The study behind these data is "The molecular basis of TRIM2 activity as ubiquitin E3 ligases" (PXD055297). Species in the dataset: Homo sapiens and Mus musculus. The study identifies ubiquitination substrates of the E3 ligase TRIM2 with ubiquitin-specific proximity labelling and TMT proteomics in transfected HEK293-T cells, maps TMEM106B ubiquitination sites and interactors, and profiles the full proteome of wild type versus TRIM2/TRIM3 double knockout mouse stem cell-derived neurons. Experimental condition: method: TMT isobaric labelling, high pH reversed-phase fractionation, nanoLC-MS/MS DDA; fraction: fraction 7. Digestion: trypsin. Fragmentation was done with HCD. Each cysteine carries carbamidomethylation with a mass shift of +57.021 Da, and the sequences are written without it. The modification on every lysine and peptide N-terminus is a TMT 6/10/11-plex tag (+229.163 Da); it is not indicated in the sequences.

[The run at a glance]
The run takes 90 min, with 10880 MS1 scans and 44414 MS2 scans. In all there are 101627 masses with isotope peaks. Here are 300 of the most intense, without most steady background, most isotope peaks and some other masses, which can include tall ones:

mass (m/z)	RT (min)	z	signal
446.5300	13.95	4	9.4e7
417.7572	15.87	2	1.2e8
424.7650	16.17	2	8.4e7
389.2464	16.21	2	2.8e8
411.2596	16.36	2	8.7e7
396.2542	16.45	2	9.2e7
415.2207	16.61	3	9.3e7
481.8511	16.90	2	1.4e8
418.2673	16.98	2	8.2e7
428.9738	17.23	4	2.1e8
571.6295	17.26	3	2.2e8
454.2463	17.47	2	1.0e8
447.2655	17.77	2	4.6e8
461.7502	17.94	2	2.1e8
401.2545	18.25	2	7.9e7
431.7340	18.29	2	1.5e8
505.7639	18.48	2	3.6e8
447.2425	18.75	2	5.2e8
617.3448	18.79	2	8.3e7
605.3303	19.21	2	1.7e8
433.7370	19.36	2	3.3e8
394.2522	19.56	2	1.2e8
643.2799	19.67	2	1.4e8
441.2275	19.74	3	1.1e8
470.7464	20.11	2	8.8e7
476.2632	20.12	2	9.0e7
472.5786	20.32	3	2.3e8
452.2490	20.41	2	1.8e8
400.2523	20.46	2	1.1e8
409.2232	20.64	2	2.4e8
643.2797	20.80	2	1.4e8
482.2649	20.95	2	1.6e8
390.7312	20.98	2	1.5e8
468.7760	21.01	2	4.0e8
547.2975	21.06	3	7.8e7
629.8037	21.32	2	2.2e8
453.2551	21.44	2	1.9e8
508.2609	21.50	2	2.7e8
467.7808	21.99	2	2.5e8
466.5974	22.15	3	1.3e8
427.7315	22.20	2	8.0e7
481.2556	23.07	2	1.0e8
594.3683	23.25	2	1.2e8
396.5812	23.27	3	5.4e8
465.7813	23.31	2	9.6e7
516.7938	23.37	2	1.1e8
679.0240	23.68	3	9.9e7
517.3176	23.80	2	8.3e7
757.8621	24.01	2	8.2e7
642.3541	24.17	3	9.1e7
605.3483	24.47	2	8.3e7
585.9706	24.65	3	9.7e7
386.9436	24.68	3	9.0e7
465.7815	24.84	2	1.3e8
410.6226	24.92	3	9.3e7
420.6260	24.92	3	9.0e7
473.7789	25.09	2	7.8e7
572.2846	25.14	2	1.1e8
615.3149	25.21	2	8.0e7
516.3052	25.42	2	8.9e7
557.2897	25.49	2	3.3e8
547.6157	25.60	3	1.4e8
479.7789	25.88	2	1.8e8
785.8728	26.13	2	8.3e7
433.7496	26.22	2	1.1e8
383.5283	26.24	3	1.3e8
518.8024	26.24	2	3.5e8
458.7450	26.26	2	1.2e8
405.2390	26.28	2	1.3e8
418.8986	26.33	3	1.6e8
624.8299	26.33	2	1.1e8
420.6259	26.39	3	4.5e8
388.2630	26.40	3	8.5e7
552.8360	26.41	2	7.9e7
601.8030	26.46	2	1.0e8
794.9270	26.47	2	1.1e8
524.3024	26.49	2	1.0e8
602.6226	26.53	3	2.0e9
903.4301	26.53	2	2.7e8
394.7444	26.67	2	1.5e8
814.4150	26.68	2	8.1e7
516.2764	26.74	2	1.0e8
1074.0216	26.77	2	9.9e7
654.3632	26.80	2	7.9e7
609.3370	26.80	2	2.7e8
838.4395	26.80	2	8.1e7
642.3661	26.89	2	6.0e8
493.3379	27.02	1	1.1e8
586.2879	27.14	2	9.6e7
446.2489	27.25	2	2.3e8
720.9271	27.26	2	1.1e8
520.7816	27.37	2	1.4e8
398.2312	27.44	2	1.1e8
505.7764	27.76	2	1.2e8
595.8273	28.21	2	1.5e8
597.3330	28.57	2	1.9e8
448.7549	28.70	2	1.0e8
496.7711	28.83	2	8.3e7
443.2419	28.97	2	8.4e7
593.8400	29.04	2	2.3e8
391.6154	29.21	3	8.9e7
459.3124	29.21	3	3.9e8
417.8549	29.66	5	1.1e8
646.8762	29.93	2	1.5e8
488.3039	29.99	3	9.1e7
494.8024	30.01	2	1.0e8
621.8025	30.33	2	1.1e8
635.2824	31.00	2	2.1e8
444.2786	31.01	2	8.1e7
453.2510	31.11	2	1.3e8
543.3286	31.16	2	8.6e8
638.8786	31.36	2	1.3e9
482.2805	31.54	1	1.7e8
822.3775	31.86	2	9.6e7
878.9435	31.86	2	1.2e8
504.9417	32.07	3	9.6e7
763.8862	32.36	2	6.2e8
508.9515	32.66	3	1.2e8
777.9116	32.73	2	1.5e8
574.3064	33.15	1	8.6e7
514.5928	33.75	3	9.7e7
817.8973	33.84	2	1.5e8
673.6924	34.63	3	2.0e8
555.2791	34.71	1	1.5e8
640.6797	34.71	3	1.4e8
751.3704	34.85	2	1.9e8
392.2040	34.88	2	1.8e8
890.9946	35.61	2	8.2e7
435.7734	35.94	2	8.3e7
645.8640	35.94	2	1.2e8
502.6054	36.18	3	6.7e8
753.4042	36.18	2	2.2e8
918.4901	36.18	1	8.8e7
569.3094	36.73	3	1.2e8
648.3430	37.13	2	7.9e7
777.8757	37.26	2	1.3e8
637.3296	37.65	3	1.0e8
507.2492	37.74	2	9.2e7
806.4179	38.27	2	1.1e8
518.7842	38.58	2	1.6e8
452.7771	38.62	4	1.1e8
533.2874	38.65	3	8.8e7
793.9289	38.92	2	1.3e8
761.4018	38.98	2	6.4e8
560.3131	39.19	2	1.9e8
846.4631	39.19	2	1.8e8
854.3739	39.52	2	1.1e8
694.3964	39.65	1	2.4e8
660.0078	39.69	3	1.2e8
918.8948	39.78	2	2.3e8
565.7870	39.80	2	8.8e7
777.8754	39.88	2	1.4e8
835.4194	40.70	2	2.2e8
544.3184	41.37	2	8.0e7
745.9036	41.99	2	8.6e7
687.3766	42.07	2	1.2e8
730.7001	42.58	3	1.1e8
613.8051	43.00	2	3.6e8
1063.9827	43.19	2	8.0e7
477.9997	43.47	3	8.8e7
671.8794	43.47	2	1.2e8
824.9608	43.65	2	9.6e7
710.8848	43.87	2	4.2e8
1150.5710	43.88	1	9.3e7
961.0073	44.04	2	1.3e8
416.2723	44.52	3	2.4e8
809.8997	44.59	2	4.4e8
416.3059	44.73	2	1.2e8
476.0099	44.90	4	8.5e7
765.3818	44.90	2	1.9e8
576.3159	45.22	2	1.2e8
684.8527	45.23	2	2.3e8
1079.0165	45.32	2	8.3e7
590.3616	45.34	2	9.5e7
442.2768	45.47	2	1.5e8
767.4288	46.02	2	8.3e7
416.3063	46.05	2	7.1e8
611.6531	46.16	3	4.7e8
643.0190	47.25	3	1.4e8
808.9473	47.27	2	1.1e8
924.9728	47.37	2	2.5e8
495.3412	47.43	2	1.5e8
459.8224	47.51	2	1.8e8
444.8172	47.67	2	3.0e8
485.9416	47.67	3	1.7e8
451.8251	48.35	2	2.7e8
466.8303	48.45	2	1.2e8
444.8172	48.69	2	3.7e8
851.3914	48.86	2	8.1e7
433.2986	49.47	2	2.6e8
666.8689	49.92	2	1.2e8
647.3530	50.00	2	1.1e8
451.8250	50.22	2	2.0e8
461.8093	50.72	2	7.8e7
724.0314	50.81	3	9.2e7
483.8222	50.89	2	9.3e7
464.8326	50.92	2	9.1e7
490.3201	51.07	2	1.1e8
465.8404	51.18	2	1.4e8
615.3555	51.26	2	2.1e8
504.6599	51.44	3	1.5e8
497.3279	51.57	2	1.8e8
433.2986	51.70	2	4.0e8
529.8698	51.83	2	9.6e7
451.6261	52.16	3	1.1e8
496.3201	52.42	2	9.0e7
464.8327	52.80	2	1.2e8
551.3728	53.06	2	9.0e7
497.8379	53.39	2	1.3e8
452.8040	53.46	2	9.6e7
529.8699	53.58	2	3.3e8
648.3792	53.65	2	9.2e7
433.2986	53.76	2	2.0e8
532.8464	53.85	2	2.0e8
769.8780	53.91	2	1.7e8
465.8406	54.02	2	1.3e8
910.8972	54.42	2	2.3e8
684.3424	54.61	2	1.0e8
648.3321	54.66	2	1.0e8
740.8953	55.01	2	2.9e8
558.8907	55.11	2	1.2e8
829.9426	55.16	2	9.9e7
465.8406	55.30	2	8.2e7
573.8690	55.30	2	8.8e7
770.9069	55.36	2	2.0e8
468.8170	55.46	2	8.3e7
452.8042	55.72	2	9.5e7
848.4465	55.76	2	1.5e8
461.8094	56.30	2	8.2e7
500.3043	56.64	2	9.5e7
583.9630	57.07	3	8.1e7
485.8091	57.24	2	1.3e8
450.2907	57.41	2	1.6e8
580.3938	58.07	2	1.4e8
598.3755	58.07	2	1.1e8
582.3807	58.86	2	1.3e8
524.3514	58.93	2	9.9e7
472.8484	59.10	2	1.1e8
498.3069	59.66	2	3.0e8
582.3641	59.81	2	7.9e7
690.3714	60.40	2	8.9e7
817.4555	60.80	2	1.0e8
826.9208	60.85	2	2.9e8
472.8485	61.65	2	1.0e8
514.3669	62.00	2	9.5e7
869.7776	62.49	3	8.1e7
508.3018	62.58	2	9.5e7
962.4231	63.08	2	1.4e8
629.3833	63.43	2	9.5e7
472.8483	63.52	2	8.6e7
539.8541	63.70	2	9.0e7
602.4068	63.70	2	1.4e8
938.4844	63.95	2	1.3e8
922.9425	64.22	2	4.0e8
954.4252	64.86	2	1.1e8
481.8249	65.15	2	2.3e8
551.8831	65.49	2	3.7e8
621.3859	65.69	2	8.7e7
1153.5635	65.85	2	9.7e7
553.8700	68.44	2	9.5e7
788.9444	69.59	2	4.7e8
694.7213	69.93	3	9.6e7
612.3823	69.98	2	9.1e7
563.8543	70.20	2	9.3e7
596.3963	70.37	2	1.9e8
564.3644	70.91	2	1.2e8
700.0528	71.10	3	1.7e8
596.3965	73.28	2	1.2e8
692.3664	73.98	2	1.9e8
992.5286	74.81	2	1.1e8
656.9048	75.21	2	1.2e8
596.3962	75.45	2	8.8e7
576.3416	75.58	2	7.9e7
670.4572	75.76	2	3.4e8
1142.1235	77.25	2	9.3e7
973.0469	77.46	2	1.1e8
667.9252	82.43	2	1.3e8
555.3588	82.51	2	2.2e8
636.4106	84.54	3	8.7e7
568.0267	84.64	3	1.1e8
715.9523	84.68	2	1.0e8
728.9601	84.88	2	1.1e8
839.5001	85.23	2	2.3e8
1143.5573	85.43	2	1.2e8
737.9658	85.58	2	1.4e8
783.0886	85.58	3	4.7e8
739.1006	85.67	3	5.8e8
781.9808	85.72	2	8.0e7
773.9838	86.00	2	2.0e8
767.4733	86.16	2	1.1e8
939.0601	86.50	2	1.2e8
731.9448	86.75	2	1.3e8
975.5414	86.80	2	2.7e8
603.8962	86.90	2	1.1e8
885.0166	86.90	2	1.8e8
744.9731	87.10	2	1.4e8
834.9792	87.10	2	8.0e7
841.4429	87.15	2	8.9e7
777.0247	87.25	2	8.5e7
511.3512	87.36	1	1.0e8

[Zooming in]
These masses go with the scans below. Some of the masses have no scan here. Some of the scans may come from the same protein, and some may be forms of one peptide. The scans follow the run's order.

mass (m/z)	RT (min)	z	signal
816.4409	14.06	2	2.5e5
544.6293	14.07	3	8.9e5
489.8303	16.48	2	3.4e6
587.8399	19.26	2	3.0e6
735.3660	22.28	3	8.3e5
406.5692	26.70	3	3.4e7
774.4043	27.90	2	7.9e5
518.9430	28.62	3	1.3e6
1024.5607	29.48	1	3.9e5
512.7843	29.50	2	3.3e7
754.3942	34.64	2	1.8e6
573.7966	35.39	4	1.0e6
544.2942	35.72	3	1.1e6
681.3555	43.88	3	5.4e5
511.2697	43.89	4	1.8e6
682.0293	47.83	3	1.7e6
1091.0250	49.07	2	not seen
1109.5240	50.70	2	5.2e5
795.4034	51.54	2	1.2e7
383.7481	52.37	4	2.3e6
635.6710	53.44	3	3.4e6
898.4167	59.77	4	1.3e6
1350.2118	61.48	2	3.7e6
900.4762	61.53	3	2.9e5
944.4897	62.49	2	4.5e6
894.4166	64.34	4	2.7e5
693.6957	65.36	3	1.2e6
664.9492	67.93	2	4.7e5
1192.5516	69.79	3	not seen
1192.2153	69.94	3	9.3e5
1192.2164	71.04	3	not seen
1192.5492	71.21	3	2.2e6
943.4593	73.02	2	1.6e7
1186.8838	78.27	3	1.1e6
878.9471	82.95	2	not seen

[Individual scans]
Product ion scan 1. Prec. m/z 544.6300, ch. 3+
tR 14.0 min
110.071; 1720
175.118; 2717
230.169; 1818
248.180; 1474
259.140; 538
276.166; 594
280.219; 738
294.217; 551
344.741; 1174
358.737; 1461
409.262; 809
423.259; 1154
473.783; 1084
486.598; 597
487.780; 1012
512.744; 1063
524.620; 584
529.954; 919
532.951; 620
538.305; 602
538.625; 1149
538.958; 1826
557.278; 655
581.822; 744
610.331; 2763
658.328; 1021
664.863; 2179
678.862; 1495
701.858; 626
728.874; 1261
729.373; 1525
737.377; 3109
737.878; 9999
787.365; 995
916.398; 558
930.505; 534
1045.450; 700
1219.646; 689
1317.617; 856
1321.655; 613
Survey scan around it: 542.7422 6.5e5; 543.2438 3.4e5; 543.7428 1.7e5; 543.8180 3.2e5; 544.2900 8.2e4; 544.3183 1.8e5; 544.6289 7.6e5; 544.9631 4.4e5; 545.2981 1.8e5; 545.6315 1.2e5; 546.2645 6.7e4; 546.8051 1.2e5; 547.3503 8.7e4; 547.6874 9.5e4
Rank 1: KEEETSGHTR, 99%
From: DNA mismatch repair protein Msh6 (Msh6, P54276)
Fragment annotation: imm H 110.07; y1 175.12; intact tag 230.17; y2-NH3 259.14; y2 276.17; b1++ 294.22; b2++ 358.74; b3++ 423.26; b4++ 487.78; b5++ 538.31; prec-H2O+++ 538.63; prec-NH3+++ 538.96; y5 557.28; b6++ 581.82; b7++ 610.33; y6 658.33; b8++ 678.86; b9++ 729.37; y7 787.37; y8 916.40; y9 1045.45; b7 1219.65

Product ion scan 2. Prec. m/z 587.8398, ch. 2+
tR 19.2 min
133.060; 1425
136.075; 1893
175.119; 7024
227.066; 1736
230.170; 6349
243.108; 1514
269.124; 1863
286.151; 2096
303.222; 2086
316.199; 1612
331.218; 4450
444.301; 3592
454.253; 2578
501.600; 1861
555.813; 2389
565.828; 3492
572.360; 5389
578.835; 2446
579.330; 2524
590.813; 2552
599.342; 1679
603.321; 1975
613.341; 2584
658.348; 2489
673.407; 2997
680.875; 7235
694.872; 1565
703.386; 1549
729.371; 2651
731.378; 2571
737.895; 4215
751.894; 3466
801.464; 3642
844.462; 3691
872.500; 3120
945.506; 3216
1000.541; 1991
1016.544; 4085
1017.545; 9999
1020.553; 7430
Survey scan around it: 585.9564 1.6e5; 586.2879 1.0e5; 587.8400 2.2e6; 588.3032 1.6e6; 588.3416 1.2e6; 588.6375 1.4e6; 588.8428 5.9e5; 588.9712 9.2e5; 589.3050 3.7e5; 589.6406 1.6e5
Rank 1: TIQTQAQR, 99%
From: RNA polymerase II-associated factor 1 homolog (Paf1, Q8K2T8)
Fragment annotation: y1 175.12; intact tag 230.17; y2-NH3 286.15; a1 303.22; b1 331.22; b2 444.30; b3 572.36; prec-H2O++ 578.84; prec-NH3++ 579.33; y5 603.32; b4 673.41; y6 731.38; b5 801.46; y7 844.46; b6 872.50

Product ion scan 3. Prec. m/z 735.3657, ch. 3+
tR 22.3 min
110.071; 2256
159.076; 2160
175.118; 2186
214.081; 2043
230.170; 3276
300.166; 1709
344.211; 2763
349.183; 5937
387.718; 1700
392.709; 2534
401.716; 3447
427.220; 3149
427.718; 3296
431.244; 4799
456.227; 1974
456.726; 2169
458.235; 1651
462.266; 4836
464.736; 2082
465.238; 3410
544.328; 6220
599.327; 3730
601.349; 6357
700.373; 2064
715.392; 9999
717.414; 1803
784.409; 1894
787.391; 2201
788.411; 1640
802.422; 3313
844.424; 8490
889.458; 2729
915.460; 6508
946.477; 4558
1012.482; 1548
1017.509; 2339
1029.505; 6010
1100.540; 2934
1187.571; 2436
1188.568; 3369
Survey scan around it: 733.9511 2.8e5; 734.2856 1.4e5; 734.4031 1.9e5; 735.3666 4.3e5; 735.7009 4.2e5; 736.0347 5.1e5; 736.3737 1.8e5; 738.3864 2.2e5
Rank 1: NSLGNSSGASANAGSTHISSR, 99%
From: Homeobox protein Hox-A5 (Hoxa5, P09021)
Fragment annotation: imm H 110.07; int(AS) 159.08; y1 175.12; intact tag 230.17; y5++ 300.17; b1 344.21; y3 349.18; b2 431.24; y9++ 458.24; y4 462.27; b3 544.33; y5 599.33; b4 601.35; y6 700.37; b5 715.39; b6-H2O 784.41; b6 802.42; y8 844.42; b7 889.46; y9 915.46; b8 946.48; y10-NH3 1012.48; b9 1017.51; y10 1029.51; y11 1100.54; y12 1187.57; y12 iso1 1188.57

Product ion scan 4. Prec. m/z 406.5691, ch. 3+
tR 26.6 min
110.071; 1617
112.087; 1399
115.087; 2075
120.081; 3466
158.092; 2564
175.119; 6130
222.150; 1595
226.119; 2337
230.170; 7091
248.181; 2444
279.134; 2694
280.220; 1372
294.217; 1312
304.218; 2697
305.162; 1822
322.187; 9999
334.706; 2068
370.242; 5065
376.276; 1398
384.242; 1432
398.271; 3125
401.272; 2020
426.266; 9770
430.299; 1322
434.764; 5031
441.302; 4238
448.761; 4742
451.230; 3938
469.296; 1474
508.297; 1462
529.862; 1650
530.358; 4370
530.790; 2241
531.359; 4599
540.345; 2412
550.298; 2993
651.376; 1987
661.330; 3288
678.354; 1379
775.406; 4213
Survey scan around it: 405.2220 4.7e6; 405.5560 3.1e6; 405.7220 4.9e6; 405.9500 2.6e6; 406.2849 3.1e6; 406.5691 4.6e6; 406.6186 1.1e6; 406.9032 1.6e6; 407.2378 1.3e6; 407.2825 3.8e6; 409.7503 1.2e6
Rank 1: GRPQVEFR, 99%
From: Neural cell adhesion molecule L1 (L1cam, Q6PGJ3)
Fragment annotation: imm R-NH3 112.09; imm F 120.08; y1-NH3 158.09; y1 175.12; b2++ 222.15; y3++ 226.12; intact tag 230.17; y2-NH3 305.16; y2 322.19; b4++ 334.71; b5++ 384.24; b2-NH3 426.27; b6++ 448.76; y3 451.23; b3 540.35; y4 550.30; b4-NH3 651.38; y5-NH3 661.33; y5 678.35; y6 775.41

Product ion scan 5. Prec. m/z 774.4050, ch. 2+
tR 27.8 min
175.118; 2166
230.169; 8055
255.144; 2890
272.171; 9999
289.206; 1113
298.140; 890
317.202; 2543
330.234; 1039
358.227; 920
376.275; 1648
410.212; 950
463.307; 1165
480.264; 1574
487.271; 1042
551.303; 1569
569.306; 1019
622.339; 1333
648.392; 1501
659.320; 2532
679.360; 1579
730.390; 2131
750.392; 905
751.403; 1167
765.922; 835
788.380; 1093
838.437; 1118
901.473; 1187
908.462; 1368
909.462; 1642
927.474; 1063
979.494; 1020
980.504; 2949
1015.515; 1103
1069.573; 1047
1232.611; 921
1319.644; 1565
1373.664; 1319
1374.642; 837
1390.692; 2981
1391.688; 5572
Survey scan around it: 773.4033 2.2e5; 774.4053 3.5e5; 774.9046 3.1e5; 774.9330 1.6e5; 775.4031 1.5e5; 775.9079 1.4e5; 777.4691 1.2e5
Rank 1: SYAAGASAAPAEPR, 99%
From: Homeobox protein Hox-A5 (Hoxa5, P09021)
Fragment annotation: y1 175.12; intact tag 230.17; y2-NH3 255.14; y2 272.17; a1 289.21; int(PAE) 298.14; b1 317.20; b2 480.26; b3 551.30; y5 569.31; b4 622.34; b5 679.36; b6 750.39; b8 908.46; b9 979.49; b13 1373.66

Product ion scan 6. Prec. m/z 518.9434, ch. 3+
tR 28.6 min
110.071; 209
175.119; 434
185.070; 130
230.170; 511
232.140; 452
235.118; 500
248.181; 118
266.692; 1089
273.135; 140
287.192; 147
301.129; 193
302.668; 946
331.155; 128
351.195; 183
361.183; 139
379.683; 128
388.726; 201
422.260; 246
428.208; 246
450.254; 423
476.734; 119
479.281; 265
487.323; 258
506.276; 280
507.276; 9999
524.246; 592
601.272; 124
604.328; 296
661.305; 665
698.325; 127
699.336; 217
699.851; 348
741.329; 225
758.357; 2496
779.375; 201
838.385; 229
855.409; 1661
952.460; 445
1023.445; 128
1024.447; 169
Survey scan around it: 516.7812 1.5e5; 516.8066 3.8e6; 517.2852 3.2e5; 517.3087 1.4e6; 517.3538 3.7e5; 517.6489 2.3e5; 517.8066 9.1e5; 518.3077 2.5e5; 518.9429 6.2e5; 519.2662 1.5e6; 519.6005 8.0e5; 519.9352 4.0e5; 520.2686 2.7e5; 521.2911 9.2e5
Rank 1: FESADEDKR, 90%
From: Chaperone Ric-8B (Ric8b, Q80XE1)
Fragment annotation: y1 175.12; intact tag 230.17; y2++ 266.69; y4++ 388.73; b2 506.28; b5 779.38; b7 1023.45

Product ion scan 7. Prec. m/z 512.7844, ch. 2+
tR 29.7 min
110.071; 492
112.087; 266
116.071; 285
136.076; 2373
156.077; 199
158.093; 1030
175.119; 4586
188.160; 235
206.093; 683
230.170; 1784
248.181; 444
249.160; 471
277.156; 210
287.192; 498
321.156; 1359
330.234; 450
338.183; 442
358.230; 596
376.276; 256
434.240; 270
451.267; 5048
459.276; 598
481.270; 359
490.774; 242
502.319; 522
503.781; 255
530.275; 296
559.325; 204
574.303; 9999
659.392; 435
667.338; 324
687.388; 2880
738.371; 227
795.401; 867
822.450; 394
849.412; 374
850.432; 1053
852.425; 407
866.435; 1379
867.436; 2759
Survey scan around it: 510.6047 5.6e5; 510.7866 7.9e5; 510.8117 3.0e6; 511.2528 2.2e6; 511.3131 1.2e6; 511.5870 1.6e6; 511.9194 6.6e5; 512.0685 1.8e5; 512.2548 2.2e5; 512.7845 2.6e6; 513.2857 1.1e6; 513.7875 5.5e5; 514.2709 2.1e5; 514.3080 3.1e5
Rank 1: GATDLYR, 99%
From: Heparan sulfate 2-O-sulfotransferase 1 (Hs2st1, Q8R3H7)
Fragment annotation: imm R-NH3 112.09; imm Y 136.08; y1-NH3 158.09; y1 175.12; intact tag 230.17; int(LY-CO) 249.16; int(LY) 277.16; b1 287.19; y2-NH3 321.16; a2 330.23; y2 338.18; b2 358.23; y3-NH3 434.24; y3 451.27; b3 459.28; prec-H2O++ 503.78; b4 574.30; a5 659.39; y5 667.34; b5 687.39; y6 738.37

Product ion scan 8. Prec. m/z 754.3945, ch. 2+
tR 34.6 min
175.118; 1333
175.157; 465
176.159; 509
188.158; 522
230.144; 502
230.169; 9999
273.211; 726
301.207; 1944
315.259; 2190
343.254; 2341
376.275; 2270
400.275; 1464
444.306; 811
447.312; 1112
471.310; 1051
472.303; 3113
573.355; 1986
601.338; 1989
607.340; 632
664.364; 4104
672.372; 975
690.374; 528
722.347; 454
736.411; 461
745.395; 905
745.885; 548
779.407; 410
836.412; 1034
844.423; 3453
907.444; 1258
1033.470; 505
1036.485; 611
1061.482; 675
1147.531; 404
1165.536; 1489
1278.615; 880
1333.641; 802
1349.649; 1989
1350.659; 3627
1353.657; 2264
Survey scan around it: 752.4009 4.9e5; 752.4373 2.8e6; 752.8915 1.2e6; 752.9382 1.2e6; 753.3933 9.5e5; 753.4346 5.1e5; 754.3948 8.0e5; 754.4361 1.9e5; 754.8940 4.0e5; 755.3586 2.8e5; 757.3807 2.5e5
Rank 1: LEEAGDGCAK, 99%
From: Isoform 2 of Alpha-adducin (Add1, Q9QYC0-2) (or a close relative)
Fragment annotation: intact tag 230.17; a1 315.26; b1 343.25; y1 376.28; a2 444.31; y2 447.31; b2 472.30; b3 601.34; y3 607.34; y4 664.36; b4 672.37; prec-H2O++ 745.40; prec-NH3++ 745.89; y6 836.41; b6 844.42; y7 907.44; y8 1036.49; b8 1061.48; y9-H2O 1147.53; y9 1165.54

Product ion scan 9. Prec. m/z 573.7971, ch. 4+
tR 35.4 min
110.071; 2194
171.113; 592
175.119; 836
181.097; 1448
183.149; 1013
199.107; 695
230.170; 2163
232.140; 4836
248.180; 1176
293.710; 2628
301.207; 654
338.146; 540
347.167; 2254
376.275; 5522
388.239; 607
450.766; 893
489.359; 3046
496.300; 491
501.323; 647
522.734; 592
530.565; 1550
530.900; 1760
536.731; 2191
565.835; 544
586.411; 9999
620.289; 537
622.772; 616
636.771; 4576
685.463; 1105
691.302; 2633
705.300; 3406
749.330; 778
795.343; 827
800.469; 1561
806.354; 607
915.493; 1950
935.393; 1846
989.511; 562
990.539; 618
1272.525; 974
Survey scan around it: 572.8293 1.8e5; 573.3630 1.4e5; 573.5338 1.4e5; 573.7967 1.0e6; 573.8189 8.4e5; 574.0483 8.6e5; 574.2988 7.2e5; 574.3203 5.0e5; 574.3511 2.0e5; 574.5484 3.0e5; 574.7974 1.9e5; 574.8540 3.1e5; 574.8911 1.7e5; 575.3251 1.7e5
Rank 1: ECTEGEHAEHPTVPLK, 99%
From: Tripartite motif-containing protein 2 (Trim2, Q9ESN6)
Fragment annotation: imm H 110.07; int(PT-CO) 171.11; int(PT-H2O) 181.10; int(PT) 199.11; intact tag 230.17; y3++ 293.71; int(EHA) 338.15; y1 376.28; y2 489.36; b7++ 536.73; y3 586.41; b3 620.29; b9++ 636.77; b10++ 705.30; b4 749.33; b12-H2O++ 795.34; b5 806.35; b6 935.39; b9 1272.53

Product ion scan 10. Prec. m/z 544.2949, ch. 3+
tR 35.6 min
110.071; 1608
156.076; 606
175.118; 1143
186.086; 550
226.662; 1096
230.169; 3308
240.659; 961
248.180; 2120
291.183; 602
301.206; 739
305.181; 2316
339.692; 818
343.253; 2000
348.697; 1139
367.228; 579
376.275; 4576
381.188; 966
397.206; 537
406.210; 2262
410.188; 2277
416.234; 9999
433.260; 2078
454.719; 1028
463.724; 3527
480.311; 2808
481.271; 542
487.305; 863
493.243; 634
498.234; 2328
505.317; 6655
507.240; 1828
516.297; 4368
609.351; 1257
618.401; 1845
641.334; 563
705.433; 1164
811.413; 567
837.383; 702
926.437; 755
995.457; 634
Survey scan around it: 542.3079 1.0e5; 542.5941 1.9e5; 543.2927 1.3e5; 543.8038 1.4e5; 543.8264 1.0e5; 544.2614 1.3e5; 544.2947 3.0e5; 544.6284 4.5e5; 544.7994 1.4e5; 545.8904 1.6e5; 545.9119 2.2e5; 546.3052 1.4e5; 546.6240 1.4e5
Rank 1: LHESDDSLEK, 99%
From: Chaperone Ric-8B (Ric8b, Q80XE1)
Fragment annotation: imm H 110.07; intact tag 230.17; b2++ 240.66; b3++ 305.18; b4-H2O++ 339.69; b1 343.25; b4++ 348.70; y1 376.28; b5-H2O++ 397.21; b5++ 406.21; b6-H2O++ 454.72; b6++ 463.72; b2 480.31; y2-H2O 487.31; b7-H2O++ 498.23; y2 505.32; b7++ 507.24; b3 609.35; y3 618.40; y4 705.43; b5 811.41; b6 926.44; b7-H2O 995.46

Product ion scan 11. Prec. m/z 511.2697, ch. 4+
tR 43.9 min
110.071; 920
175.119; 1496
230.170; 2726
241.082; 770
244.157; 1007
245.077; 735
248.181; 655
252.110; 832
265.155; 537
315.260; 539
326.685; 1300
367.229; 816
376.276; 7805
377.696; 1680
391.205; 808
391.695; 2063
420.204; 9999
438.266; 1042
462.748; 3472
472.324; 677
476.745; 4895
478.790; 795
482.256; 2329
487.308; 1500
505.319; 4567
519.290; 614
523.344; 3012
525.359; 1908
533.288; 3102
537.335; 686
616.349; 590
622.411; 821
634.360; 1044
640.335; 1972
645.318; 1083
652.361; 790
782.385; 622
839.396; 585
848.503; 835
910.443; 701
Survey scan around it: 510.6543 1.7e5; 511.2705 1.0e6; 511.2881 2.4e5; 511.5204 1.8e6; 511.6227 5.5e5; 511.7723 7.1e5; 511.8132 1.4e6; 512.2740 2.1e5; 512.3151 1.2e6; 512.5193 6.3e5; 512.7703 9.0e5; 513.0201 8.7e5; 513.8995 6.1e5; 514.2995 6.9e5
Rank 1: HDYHGILVDEEEK, 99%
From: Isoform 2 of Alpha-adducin (Add1, Q9QYC0-2) (or a close relative)
Fragment annotation: imm H 110.07; intact tag 230.17; y2-H2O++ 244.16; int(DE) 245.08; b1 367.23; y1 376.28; b4++ 391.70; b5++ 420.20; b6++ 476.75; b2 482.26; y2-H2O 487.31; y2 505.32; b7++ 533.29; y3-H2O 616.35; y3 634.36; b9++ 640.34; b3 645.32; b4 782.39; b5 839.40

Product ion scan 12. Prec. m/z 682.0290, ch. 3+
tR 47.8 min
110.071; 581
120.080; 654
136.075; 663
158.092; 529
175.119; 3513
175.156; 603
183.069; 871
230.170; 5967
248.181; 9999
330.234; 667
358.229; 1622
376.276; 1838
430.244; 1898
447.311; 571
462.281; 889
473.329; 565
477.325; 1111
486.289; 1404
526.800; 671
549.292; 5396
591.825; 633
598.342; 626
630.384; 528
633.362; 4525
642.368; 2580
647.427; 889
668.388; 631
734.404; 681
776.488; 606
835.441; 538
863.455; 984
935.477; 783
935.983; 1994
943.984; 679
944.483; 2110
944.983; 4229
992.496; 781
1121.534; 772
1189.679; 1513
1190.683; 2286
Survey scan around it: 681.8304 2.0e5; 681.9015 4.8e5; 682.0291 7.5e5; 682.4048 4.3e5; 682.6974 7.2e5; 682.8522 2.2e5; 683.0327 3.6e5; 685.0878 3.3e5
Rank 1: QQFTEEEIYKDR, 99%
From: RNA polymerase II-associated factor 1 homolog (Paf1, Q8K2T8)
Fragment annotation: imm F 120.08; imm Y 136.08; y1-NH3 158.09; y1 175.12; intact tag 230.17; a1 330.23; b1 358.23; y5++ 462.28; b2 486.29; y6++ 526.80; y3-NH3 630.38; b3 633.36; b4 734.40; b5 863.46; b11++ 935.48; b6 992.50; b7 1121.53

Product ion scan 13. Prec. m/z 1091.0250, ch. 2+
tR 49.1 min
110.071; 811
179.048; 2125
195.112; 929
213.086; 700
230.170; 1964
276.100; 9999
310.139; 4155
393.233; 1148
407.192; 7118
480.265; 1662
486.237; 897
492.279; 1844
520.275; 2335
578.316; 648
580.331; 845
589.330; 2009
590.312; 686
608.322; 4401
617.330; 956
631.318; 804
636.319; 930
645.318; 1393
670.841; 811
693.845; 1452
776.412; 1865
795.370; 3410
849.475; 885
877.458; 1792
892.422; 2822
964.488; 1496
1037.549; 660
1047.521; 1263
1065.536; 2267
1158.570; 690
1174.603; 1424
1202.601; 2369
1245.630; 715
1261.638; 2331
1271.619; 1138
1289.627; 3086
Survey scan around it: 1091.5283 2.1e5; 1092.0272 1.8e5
Rank 1: YSQPATSTHSPPPDPLPC, 99%
From: Homeobox protein Hox-A5 (Hoxa5, P09021)
Fragment annotation: imm H 110.07; y1 179.05; int(PP) 195.11; int(PD) 213.09; intact tag 230.17; y2 276.10; int(PPD) 310.14; b1 393.23; int(PPPD) 407.19; b2 480.27; y4 486.24; int(PPDPL) 520.28; a3 580.33; b3-H2O 590.31; b3 608.32; int(PPPDPL) 617.33; b10-H2O++ 636.32; b10++ 645.32; b11++ 693.85; b5 776.41; y7 795.37; b6 877.46; y8 892.42; b7 964.49; a8 1037.55; b8-H2O 1047.52; b8 1065.54; a9 1174.60; b9 1202.60; a10 1261.64; b10-H2O 1271.62; b10 1289.63

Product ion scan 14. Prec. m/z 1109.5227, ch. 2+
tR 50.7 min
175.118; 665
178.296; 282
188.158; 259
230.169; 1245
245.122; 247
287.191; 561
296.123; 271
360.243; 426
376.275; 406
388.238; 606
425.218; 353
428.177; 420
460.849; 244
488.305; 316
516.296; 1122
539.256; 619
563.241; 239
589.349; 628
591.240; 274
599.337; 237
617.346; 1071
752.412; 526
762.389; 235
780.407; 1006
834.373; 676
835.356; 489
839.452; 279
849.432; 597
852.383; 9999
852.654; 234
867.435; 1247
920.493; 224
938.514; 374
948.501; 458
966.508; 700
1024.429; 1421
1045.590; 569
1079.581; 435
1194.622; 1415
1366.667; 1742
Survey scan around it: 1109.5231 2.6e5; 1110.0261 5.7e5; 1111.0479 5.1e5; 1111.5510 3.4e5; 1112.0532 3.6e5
Rank 1: GTQTYSVLDGDPSENYSR, 99%
From: DNA mismatch repair protein Msh6 (Msh6, P54276)
Fragment annotation: y1 175.12; intact tag 230.17; y2-NH3 245.12; b1 287.19; a2 360.24; b2 388.24; y3 425.22; int(PSEN) 428.18; a3 488.31; b3 516.30; y4 539.26; a4 589.35; int(PSENY) 591.24; b4-H2O 599.34; b4 617.35; a5 752.41; b5-H2O 762.39; b5 780.41; y7-H2O 834.37; y7-NH3 835.36; b6-H2O 849.43; y7 852.38; b6 867.44; a7 938.51; b7-H2O 948.50; b7 966.51; y9 1024.43; b8 1079.58; b9 1194.62; b11 1366.67

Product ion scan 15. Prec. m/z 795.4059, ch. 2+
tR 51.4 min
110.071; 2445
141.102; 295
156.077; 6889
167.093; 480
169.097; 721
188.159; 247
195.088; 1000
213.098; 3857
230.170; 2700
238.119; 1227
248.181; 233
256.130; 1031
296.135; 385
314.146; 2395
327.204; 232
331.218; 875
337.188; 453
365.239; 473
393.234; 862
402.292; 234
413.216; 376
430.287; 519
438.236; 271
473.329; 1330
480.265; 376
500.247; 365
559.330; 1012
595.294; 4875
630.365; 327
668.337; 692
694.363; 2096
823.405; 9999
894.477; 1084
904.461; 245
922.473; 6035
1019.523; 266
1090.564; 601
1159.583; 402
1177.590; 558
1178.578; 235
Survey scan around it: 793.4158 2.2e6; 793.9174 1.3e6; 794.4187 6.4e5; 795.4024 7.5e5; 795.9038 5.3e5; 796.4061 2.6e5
Rank 1: YSDVEVPASVTGH, 99%
From: Isoform 2 of Alpha-adducin (Add1, Q9QYC0-2) (or a close relative)
Fragment annotation: imm H 110.07; int(PA-CO) 141.10; y1 156.08; int(PA) 169.10; y2-H2O 195.09; y2 213.10; intact tag 230.17; int(PAS-H2O) 238.12; int(PAS) 256.13; y3-H2O 296.14; y3 314.15; a1 365.24; b1 393.23; y4 413.22; b2 480.27; y5 500.25; b3 595.29; y7 668.34; b4 694.36; b5 823.41; a6 894.48; b6-H2O 904.46; b6 922.47; b7 1019.52; b8 1090.56; b9-H2O 1159.58; b9 1177.59

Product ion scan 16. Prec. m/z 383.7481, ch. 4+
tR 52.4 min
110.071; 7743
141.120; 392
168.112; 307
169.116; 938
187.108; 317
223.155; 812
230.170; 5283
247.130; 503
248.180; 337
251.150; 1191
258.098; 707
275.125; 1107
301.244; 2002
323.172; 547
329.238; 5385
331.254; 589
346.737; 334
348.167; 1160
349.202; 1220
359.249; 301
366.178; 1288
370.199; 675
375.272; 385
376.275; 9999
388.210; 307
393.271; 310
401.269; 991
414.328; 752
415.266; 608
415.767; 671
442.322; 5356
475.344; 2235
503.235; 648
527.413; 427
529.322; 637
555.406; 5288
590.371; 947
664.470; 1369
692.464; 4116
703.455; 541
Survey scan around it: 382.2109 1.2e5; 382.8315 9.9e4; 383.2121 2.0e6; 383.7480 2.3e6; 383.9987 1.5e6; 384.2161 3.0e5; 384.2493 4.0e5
Rank 1: VLLHHLDVK, 99%
From: Neural cell adhesion molecule L1 (L1cam, Q6PGJ3)
Fragment annotation: imm H 110.07; int(LH-CO) 223.16; intact tag 230.17; int(HH-CO) 247.13; int(LH) 251.15; int(HH) 275.13; a1 301.24; b1 329.24; b4++ 346.74; y1-NH3 359.25; int(HLD) 366.18; y1 376.28; int(LHH) 388.21; a2 414.33; b5++ 415.27; b2 442.32; y2 475.34; int(HHLD) 503.24; a3 527.41; b7++ 529.32; b3 555.41; y3 590.37; a4 664.47; b4 692.46; y4 703.46

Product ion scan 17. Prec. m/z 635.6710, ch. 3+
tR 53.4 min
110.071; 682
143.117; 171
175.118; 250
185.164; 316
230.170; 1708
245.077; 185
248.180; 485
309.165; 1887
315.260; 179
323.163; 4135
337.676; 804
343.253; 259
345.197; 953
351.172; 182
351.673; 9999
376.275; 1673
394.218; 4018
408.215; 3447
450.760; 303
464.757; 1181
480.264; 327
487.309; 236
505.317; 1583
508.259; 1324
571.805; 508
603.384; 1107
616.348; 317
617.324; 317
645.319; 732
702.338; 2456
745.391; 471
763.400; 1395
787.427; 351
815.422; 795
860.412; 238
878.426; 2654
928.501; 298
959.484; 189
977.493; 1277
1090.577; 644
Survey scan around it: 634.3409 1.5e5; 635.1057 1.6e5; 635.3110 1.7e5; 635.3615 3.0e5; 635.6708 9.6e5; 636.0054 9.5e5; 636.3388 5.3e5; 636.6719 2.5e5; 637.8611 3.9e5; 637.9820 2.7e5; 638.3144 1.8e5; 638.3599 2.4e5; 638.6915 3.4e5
Relative to scan 11, this peptide measures about 137.06 Da lighter. Recurring here: that scan's y1 and y2. Shifted by that mass, divided by the ion's charge: that scan's b2 to 345.20 (b1 here), b3 to 508.26 (b2 here), b4 to 645.32 (b3 here), b4++ to 323.16 (b3++ here), b5 to 702.34 (b4 here).
Rank 1: DYHGILVDEEEK, 99%
From: Isoform 2 of Alpha-adducin (Add1, Q9QYC0-2) (or a close relative)
Fragment annotation: imm H 110.07; intact tag 230.17; int(DE) 245.08; b3++ 323.16; b1 345.20; b4++ 351.67; y1 376.28; b5++ 408.22; b6++ 464.76; a2 480.26; y2-H2O 487.31; y2 505.32; b2 508.26; b8++ 571.81; y3-H2O 616.35; a3 617.32; b3 645.32; b4 702.34; y4-H2O 745.39; y4 763.40; a5 787.43; b5 815.42; y5-H2O 860.41; y5 878.43; b6 928.50; y6-H2O 959.48; y6 977.49; y7 1090.58

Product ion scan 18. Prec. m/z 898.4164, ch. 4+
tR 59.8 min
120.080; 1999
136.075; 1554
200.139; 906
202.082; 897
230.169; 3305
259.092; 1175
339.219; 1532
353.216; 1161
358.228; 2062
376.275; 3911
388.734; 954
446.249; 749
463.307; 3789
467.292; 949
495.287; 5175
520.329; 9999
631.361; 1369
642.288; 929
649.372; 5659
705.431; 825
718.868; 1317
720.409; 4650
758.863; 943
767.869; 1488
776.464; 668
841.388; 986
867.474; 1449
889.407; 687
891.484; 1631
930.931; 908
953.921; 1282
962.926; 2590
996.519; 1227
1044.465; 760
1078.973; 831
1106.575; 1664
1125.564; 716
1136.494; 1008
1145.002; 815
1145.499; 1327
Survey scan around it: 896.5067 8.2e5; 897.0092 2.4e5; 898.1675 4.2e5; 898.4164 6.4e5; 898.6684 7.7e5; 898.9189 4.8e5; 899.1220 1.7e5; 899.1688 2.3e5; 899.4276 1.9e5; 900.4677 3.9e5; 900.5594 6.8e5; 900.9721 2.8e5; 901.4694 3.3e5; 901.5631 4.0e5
Rank 1: QHPLADGSATM[+15.9949]EDM[+15.9949]NEYSNIEEFAEGSK, 99%
From: Heterogeneous nuclear ribonucleoprotein D-like (Hnrnpdl, D3YTQ3)
Fragment annotation: imm F 120.08; imm Y 136.08; int(SN) 202.08; intact tag 230.17; int(EE) 259.09; b4++ 353.22; b1 358.23; y1 376.28; b5++ 388.73; b6++ 446.25; y2 463.31; a2 467.29; b2 495.29; y3 520.33; y4-H2O 631.36; y4 649.37; b4 705.43; y5 720.41; b5 776.46; y6 867.47; b6 891.48; y7 996.52; b9 1106.58; y8 1125.56

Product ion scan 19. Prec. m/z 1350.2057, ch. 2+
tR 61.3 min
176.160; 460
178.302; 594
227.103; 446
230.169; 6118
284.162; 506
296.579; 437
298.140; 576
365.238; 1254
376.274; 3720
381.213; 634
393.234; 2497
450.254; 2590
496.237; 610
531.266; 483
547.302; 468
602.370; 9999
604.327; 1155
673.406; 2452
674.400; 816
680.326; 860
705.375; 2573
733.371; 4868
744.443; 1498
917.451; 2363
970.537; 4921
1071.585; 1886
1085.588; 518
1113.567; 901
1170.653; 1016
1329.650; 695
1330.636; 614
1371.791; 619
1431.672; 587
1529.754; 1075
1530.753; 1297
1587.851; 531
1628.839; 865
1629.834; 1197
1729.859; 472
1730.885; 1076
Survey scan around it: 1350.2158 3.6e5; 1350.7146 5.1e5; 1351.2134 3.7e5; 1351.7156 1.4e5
Rank 1: YGPGEPSPVSETVVTPEAAPEK, 99%
From: Neural cell adhesion molecule L1 (L1cam, Q6PGJ3)
Fragment annotation: int(EP) 227.10; intact tag 230.17; int(SPV) 284.16; int(PEA) 298.14; a1 365.24; y1 376.27; int(PSPV) 381.21; b1 393.23; b2 450.25; b3 547.30; y3 602.37; b4 604.33; y4 673.41; a5 705.38; b5 733.37; y5 744.44; b7 917.45; y7 970.54; y8 1071.59; b9 1113.57; y9 1170.65; b11 1329.65; b13 1529.75; b13 iso1 1530.75; b14 1628.84; b14 iso1 1629.83

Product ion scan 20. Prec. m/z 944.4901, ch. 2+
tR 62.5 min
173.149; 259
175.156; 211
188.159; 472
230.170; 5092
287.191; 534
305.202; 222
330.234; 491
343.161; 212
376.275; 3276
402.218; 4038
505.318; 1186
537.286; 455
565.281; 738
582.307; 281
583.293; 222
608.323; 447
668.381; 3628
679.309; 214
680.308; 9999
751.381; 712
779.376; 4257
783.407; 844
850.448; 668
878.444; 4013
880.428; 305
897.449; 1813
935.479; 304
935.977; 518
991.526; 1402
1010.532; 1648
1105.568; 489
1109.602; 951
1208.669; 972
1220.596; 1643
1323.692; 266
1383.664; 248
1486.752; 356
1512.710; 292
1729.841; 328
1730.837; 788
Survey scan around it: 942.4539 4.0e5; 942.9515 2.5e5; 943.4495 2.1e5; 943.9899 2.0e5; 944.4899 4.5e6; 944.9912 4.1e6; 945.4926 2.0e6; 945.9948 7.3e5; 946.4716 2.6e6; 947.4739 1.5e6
Rank 1: GDYDVVINDYEK, 99%
From: Exocyst complex component 2 (Exoc2, Q9D4H1)
Fragment annotation: intact tag 230.17; b1 287.19; int(IND) 343.16; y1 376.28; b2 402.22; y2 505.32; a3 537.29; b3 565.28; y3 668.38; b4 680.31; a5 751.38; b5 779.38; y4 783.41; a6 850.45; b6 878.44; y5-NH3 880.43; y5 897.45; prec-H2O++ 935.48; prec-NH3++ 935.98; b7 991.53; y6 1010.53; b8 1105.57; y7 1109.60; y8 1208.67; b9 1220.60; y9 1323.69; b10 1383.66; y10 1486.75; b11 1512.71

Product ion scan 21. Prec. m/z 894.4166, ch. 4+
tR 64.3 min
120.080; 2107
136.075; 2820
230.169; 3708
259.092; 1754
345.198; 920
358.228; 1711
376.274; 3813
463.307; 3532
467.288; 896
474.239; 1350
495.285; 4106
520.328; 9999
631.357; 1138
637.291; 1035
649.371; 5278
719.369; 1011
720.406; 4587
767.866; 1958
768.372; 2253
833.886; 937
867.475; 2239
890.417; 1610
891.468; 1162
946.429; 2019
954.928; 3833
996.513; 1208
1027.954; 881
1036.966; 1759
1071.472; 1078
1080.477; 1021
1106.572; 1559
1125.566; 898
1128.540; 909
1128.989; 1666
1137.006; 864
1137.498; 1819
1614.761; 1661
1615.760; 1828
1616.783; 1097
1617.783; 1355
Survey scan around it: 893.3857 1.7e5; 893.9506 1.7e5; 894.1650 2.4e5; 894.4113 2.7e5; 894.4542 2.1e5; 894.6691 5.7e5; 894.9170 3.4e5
Rank 1: QHPLADGSATM[+15.9949]EDMNEYSNIEEFAEGSK, 45% / QHPLADGSATMEDM[+15.9949]NEYSNIEEFAEGSK, 40%
From: Heterogeneous nuclear ribonucleoprotein D-like (Hnrnpdl, D3YTQ3)
Fragment annotation (best match): imm F 120.08; imm Y 136.08; intact tag 230.17; int(EE) 259.09; b1 358.23; y1 376.27; y2 463.31; a2 467.29; b2 495.29; y3 520.33; y4-H2O 631.36; y4 649.37; y5 720.41; y6 867.48; y7 996.51; b9 1106.57; y8 1125.57

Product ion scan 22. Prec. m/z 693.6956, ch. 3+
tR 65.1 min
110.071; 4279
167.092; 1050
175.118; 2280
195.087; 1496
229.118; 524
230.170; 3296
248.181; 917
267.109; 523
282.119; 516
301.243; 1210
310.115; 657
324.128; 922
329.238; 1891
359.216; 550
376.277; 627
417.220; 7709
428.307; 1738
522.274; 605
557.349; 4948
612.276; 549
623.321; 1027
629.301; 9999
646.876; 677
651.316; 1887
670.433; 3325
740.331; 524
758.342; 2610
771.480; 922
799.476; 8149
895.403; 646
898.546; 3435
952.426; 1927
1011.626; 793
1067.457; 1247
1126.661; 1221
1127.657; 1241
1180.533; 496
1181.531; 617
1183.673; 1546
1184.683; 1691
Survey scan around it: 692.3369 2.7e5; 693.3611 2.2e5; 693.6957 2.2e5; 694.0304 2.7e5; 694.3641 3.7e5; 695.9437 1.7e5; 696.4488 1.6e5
Rank 1: no reliable match

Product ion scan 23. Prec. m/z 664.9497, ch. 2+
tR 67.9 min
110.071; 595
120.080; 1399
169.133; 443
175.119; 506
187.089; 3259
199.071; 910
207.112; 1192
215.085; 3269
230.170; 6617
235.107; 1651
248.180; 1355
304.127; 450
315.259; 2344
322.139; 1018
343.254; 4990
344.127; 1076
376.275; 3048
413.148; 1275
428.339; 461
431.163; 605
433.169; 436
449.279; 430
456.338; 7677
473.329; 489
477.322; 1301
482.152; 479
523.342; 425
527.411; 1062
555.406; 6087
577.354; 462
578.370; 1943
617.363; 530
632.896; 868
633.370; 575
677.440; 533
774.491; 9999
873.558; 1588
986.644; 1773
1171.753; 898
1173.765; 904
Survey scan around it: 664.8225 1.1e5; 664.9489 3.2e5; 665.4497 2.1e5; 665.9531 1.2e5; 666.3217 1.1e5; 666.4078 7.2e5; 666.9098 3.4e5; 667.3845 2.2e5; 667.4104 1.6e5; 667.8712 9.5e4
Rank 1: ILVPVTTK, 99%
From: Chaperone Ric-8B (Ric8b, Q80XE1)
Fragment annotation: intact tag 230.17; a1 315.26; b1 343.25; y1 376.28; a2 428.34; b2 456.34; y2 477.32; a3 527.41; b3 555.41; y3 578.37; y4 677.44; y5 774.49; y6 873.56; y7 986.64

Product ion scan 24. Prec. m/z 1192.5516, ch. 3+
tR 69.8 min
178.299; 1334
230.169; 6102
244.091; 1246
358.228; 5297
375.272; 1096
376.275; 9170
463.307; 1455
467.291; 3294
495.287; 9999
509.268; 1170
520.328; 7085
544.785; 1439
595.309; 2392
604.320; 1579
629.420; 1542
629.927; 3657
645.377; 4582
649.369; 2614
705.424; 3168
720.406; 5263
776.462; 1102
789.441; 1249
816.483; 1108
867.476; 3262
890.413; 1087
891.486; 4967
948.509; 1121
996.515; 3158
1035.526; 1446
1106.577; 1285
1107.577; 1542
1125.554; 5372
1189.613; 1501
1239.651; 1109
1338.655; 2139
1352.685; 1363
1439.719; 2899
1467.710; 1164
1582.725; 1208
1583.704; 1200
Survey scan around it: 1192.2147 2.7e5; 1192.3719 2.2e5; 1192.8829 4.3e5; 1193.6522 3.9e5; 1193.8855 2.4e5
Rank 1: QHPLADGSATMEDM[+15.9949]NEYSNIEEFAEGSK via the M+1 peak, 98%
From: Heterogeneous nuclear ribonucleoprotein D-like (Hnrnpdl, D3YTQ3)
Fragment annotation: intact tag 230.17; int(NE) 244.09; b1 358.23; y1 376.28; y2 463.31; a2 467.29; b2 495.29; b8-H2O++ 509.27; y3 520.33; b9-H2O++ 544.79; b10-H2O++ 595.31; b10++ 604.32; y4 649.37; b4 705.42; y5 720.41; b5 776.46; y6 867.48; b6 891.49; b7 948.51; y7 996.52; b9 1106.58; b9 iso1 1107.58; y8 1125.55; b10-H2O 1189.61; b11 1338.66; y10 1352.69; y11 1439.72; b12 1467.71; b13 1582.73

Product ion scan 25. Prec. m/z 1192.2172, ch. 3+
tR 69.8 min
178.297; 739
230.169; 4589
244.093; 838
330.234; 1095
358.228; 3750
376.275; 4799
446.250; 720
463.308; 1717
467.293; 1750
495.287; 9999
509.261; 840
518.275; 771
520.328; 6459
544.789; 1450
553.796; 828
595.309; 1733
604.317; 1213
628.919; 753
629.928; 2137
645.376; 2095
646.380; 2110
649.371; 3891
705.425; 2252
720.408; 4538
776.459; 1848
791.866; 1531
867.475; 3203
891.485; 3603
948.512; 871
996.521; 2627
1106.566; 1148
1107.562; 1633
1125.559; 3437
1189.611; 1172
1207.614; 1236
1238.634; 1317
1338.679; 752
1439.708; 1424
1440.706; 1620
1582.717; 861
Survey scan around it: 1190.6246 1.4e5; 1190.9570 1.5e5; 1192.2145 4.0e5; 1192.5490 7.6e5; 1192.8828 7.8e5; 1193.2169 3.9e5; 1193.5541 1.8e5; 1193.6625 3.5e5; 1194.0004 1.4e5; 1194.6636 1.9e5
Against scan 18, the neutral mass is about 16.01 Da lighter. Recurring here: that scan's y1, y2, y3, y4, y5, y6, y7 and y8.
Rank 1: QHPLADGSATMEDM[+15.9949]NEYSNIEEFAEGSK, 98%
From: Heterogeneous nuclear ribonucleoprotein D-like (Hnrnpdl, D3YTQ3)
Fragment annotation: intact tag 230.17; int(NE) 244.09; a1 330.23; b1 358.23; y1 376.28; b6++ 446.25; y2 463.31; a2 467.29; b2 495.29; b8++ 518.28; y3 520.33; b9-H2O++ 544.79; b9++ 553.80; b10-H2O++ 595.31; b10++ 604.32; y4 649.37; b4 705.43; y5 720.41; b5 776.46; b13++ 791.87; y6 867.48; b6 891.49; b7 948.51; y7 996.52; b9 1106.57; y8-H2O 1107.56; y8 1125.56; b10-H2O 1189.61; b10 1207.61; y9 1238.63; b11 1338.68; y11 1439.71; y11 iso1 1440.71; b13 1582.72

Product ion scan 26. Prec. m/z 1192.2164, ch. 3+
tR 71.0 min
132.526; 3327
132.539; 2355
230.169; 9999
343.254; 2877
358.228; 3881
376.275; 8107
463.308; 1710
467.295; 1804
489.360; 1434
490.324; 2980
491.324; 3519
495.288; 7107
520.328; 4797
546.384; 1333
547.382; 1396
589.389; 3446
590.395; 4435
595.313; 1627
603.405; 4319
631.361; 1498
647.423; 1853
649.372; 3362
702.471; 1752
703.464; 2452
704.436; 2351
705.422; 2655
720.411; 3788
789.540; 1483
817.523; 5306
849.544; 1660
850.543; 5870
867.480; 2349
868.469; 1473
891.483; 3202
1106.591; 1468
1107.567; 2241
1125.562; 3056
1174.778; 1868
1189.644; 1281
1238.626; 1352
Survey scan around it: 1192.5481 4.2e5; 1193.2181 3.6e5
Same precursor as scan 25. A modification may sit on another residue here, which would move the fragments between the two sites. Shared peaks include that scan's b6, y1, y2, y3, y4, y5, y6 and y8.
Rank 1: QHPLADGSATM[+15.9949]EDMNEYSNIEEFAEGSK, 50% / QHPLADGSATMEDM[+15.9949]NEYSNIEEFAEGSK, 40%
From: Heterogeneous nuclear ribonucleoprotein D-like (Hnrnpdl, D3YTQ3)
Fragment annotation (best match): intact tag 230.17; b1 358.23; y1 376.28; y2 463.31; a2 467.30; b2 495.29; y3 520.33; b10-H2O++ 595.31; y4-H2O 631.36; y4 649.37; b4 705.42; y5 720.41; y6 867.48; b6 891.48; y8 1125.56

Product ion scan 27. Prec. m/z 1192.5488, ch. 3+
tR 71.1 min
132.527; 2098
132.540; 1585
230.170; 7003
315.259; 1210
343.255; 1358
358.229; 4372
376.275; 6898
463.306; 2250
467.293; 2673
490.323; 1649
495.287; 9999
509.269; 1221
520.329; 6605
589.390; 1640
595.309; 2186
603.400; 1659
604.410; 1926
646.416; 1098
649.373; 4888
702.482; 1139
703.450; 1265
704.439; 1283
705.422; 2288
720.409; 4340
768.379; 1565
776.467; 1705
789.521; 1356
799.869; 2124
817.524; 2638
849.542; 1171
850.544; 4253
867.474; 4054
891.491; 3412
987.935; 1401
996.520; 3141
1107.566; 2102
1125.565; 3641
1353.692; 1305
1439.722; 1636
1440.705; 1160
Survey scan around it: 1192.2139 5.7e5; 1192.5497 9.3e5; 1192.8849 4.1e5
Rank 1: QHPLADGSATM[+15.9949]EDMNEYSNIEEFAEGSK via the M+1 peak, 90%
From: Heterogeneous nuclear ribonucleoprotein D-like (Hnrnpdl, D3YTQ3)
Fragment annotation: intact tag 230.17; b1 358.23; y1 376.28; y2 463.31; a2 467.29; b2 495.29; b8-H2O++ 509.27; y3 520.33; b10-H2O++ 595.31; y4 649.37; b4 705.42; y5 720.41; b5 776.47; b13++ 799.87; y6 867.47; b6 891.49; y7 996.52; y8-H2O 1107.57; y8 1125.57; y11 1439.72

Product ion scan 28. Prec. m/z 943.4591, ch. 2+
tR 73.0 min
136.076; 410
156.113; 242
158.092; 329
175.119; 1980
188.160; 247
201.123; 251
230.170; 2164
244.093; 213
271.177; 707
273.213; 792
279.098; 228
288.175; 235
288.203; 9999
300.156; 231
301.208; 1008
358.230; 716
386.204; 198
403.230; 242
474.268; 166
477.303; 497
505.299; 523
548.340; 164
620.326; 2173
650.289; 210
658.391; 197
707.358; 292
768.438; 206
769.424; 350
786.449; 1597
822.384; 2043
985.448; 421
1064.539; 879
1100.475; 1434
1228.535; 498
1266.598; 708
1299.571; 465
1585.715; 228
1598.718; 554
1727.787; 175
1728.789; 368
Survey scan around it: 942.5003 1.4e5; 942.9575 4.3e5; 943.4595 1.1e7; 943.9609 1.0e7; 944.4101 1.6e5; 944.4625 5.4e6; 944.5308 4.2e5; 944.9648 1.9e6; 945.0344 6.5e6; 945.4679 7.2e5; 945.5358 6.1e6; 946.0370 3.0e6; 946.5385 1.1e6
Rank 1: AGFDSDYDQALADIR, 99%
From: DNA mismatch repair protein Msh6 (Msh6, P54276)
Fragment annotation: imm Y 136.08; y1-NH3 158.09; y1 175.12; intact tag 230.17; int(DQ) 244.09; y2-NH3 271.18; a1 273.21; int(DY) 279.10; y2 288.20; int(LAD) 300.16; b1 301.21; b2 358.23; y3-NH3 386.20; y3 403.23; y4 474.27; a3 477.30; b3 505.30; b4 620.33; y6 658.39; b5 707.36; y7-H2O 768.44; y7-NH3 769.42; y7 786.45; b6 822.38; b7 985.45; y9 1064.54; b8 1100.48; b9 1228.54; y11 1266.60; b10 1299.57; y14 1585.72; b13 1598.72

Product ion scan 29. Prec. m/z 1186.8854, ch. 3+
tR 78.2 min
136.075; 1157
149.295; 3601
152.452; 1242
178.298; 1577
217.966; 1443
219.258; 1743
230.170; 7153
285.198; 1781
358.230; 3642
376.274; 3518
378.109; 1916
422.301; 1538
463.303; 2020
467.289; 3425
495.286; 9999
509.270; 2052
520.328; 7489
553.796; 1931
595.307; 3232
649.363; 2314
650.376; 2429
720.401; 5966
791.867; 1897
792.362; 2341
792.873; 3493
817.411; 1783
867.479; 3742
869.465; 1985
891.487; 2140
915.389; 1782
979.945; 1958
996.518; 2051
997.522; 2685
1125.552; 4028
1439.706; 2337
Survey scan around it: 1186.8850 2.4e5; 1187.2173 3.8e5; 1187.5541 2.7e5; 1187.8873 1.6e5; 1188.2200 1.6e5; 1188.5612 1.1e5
Relative to scan 25, the neutral mass is about 16.00 Da lighter. Recurring here: scan 25's y2, y3, y4, y5, y6, y7, y8 and y11.
Rank 1: QHPLADGSATMEDMNEYSNIEEFAEGSK, 99%
From: Heterogeneous nuclear ribonucleoprotein D-like (Hnrnpdl, D3YTQ3)
Fragment annotation: imm Y 136.08; intact tag 230.17; b1 358.23; y1 376.27; y2 463.30; a2 467.29; b2 495.29; b8-H2O++ 509.27; y3 520.33; b9++ 553.80; b10-H2O++ 595.31; y4 649.36; y5 720.40; b13++ 791.87; b13++ iso1 792.36; y6 867.48; b6 891.49; y15-H2O++ 979.95; y7 996.52; y8 1125.55; y11 1439.71

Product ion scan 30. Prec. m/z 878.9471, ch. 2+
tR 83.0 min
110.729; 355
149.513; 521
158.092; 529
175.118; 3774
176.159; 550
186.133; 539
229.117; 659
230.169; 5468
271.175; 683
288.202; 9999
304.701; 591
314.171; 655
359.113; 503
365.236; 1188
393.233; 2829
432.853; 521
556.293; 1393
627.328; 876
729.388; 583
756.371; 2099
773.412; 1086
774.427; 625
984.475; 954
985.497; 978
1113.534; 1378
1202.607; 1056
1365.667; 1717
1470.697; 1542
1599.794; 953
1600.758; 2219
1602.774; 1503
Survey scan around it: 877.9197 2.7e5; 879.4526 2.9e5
Rank 1: YYAEVEAGIEDLR, 99%
From: Exocyst complex component 2 (Exoc2, Q9D4H1)
Fragment annotation: y1-NH3 158.09; y1 175.12; int(EV) 229.12; intact tag 230.17; y2-NH3 271.18; y2 288.20; a1 365.24; b1 393.23; b2 556.29; b3 627.33; b4 756.37; y7 773.41; b6 984.48; y10-NH3 1113.53

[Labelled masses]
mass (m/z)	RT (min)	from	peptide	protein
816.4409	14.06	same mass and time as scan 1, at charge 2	KEEETSGHTR	Msh6
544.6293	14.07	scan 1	KEEETSGHTR	Msh6
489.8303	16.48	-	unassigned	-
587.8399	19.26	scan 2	TIQTQAQR	Paf1
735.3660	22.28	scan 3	NSLGNSSGASANAGSTHISSR	Hoxa5
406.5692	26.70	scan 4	GRPQVEFR	L1cam
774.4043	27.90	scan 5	SYAAGASAAPAEPR	Hoxa5
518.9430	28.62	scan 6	FESADEDKR	Ric8b
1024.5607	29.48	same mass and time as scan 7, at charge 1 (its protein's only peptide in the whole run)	GATDLYR	Hs2st1 (rests on one peptide)
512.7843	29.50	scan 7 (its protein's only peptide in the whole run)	GATDLYR	Hs2st1 (rests on one peptide)
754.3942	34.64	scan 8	LEEAGDGCAK	Add1 (or a close relative)
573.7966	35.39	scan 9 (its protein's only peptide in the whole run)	ECTEGEHAEHPTVPLK	Trim2 (rests on one peptide)
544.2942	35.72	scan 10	LHESDDSLEK	Ric8b
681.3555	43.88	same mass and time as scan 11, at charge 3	HDYHGILVDEEEK	Add1 (or a close relative)
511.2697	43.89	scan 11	HDYHGILVDEEEK	Add1 (or a close relative)
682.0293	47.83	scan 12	QQFTEEEIYKDR	Paf1
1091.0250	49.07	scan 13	YSQPATSTHSPPPDPLPC	Hoxa5
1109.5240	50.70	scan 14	GTQTYSVLDGDPSENYSR	Msh6
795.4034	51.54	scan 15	YSDVEVPASVTGH	Add1 (or a close relative)
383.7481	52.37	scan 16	VLLHHLDVK	L1cam
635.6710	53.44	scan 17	DYHGILVDEEEK	Add1 (or a close relative)
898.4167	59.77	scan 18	QHPLADGSATM[+15.9949]EDM[+15.9949]NEYSNIEEFAEGSK	Hnrnpdl
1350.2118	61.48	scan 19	YGPGEPSPVSETVVTPEAAPEK	L1cam
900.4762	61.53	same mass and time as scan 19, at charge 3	YGPGEPSPVSETVVTPEAAPEK	L1cam
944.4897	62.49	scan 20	GDYDVVINDYEK	Exoc2
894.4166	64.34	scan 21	QHPLADGSATM[+15.9949]EDMNEYSNIEEFAEGSK (site uncertain)	Hnrnpdl
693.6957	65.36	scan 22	unassigned	-
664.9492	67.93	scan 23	ILVPVTTK	Ric8b
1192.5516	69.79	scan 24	QHPLADGSATMEDM[+15.9949]NEYSNIEEFAEGSK via the M+1 peak	Hnrnpdl
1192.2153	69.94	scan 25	QHPLADGSATMEDM[+15.9949]NEYSNIEEFAEGSK	Hnrnpdl
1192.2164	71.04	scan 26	QHPLADGSATM[+15.9949]EDMNEYSNIEEFAEGSK (site uncertain)	Hnrnpdl
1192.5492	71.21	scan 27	QHPLADGSATM[+15.9949]EDMNEYSNIEEFAEGSK via the M+1 peak	Hnrnpdl
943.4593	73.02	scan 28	AGFDSDYDQALADIR	Msh6
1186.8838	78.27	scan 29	QHPLADGSATMEDMNEYSNIEEFAEGSK	Hnrnpdl
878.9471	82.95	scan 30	YYAEVEAGIEDLR	Exoc2

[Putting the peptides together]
- Scans 1, 14 and 28: 3 peptides of DNA mismatch repair protein Msh6 (Msh6, P54276). These scans cover residues 519-536, 544-553 and 928-942 of its 1358 residues.
- Scans 2 and 12: 2 peptides of RNA polymerase II-associated factor 1 homolog (Paf1, Q8K2T8). These scans cover residues 4-11 and 161-172 of its 535 residues.
- Scans 3, 5 and 13: 3 peptides of Homeobox protein Hox-A5 (Hoxa5, P09021). These scans cover residues 72-103 and 120-140 of its 270 residues.
- Scans 4, 16 and 19: 3 peptides of Neural cell adhesion molecule L1 (L1cam, Q6PGJ3). These scans cover residues 61-68, 694-715 and 1096-1104 of its 1259 residues.
- Scans 6, 10 and 23: 3 peptides of Chaperone Ric-8B (Ric8b, Q80XE1). These scans cover residues 35-43, 79-86 and 98-107 of its 520 residues.
- Scans 8, 11, 15 and 17: 4 peptides of Isoform 2 of Alpha-adducin (Add1, Q9QYC0-2). These scans cover residues 271-283, 407-419 and 618-627 of its 632 residues. Each could also come from a close relative.
- Scans 20 and 30: 2 peptides of Exocyst complex component 2 (Exoc2, Q9D4H1). These scans cover residues 297-308 and 324-336 of its 924 residues.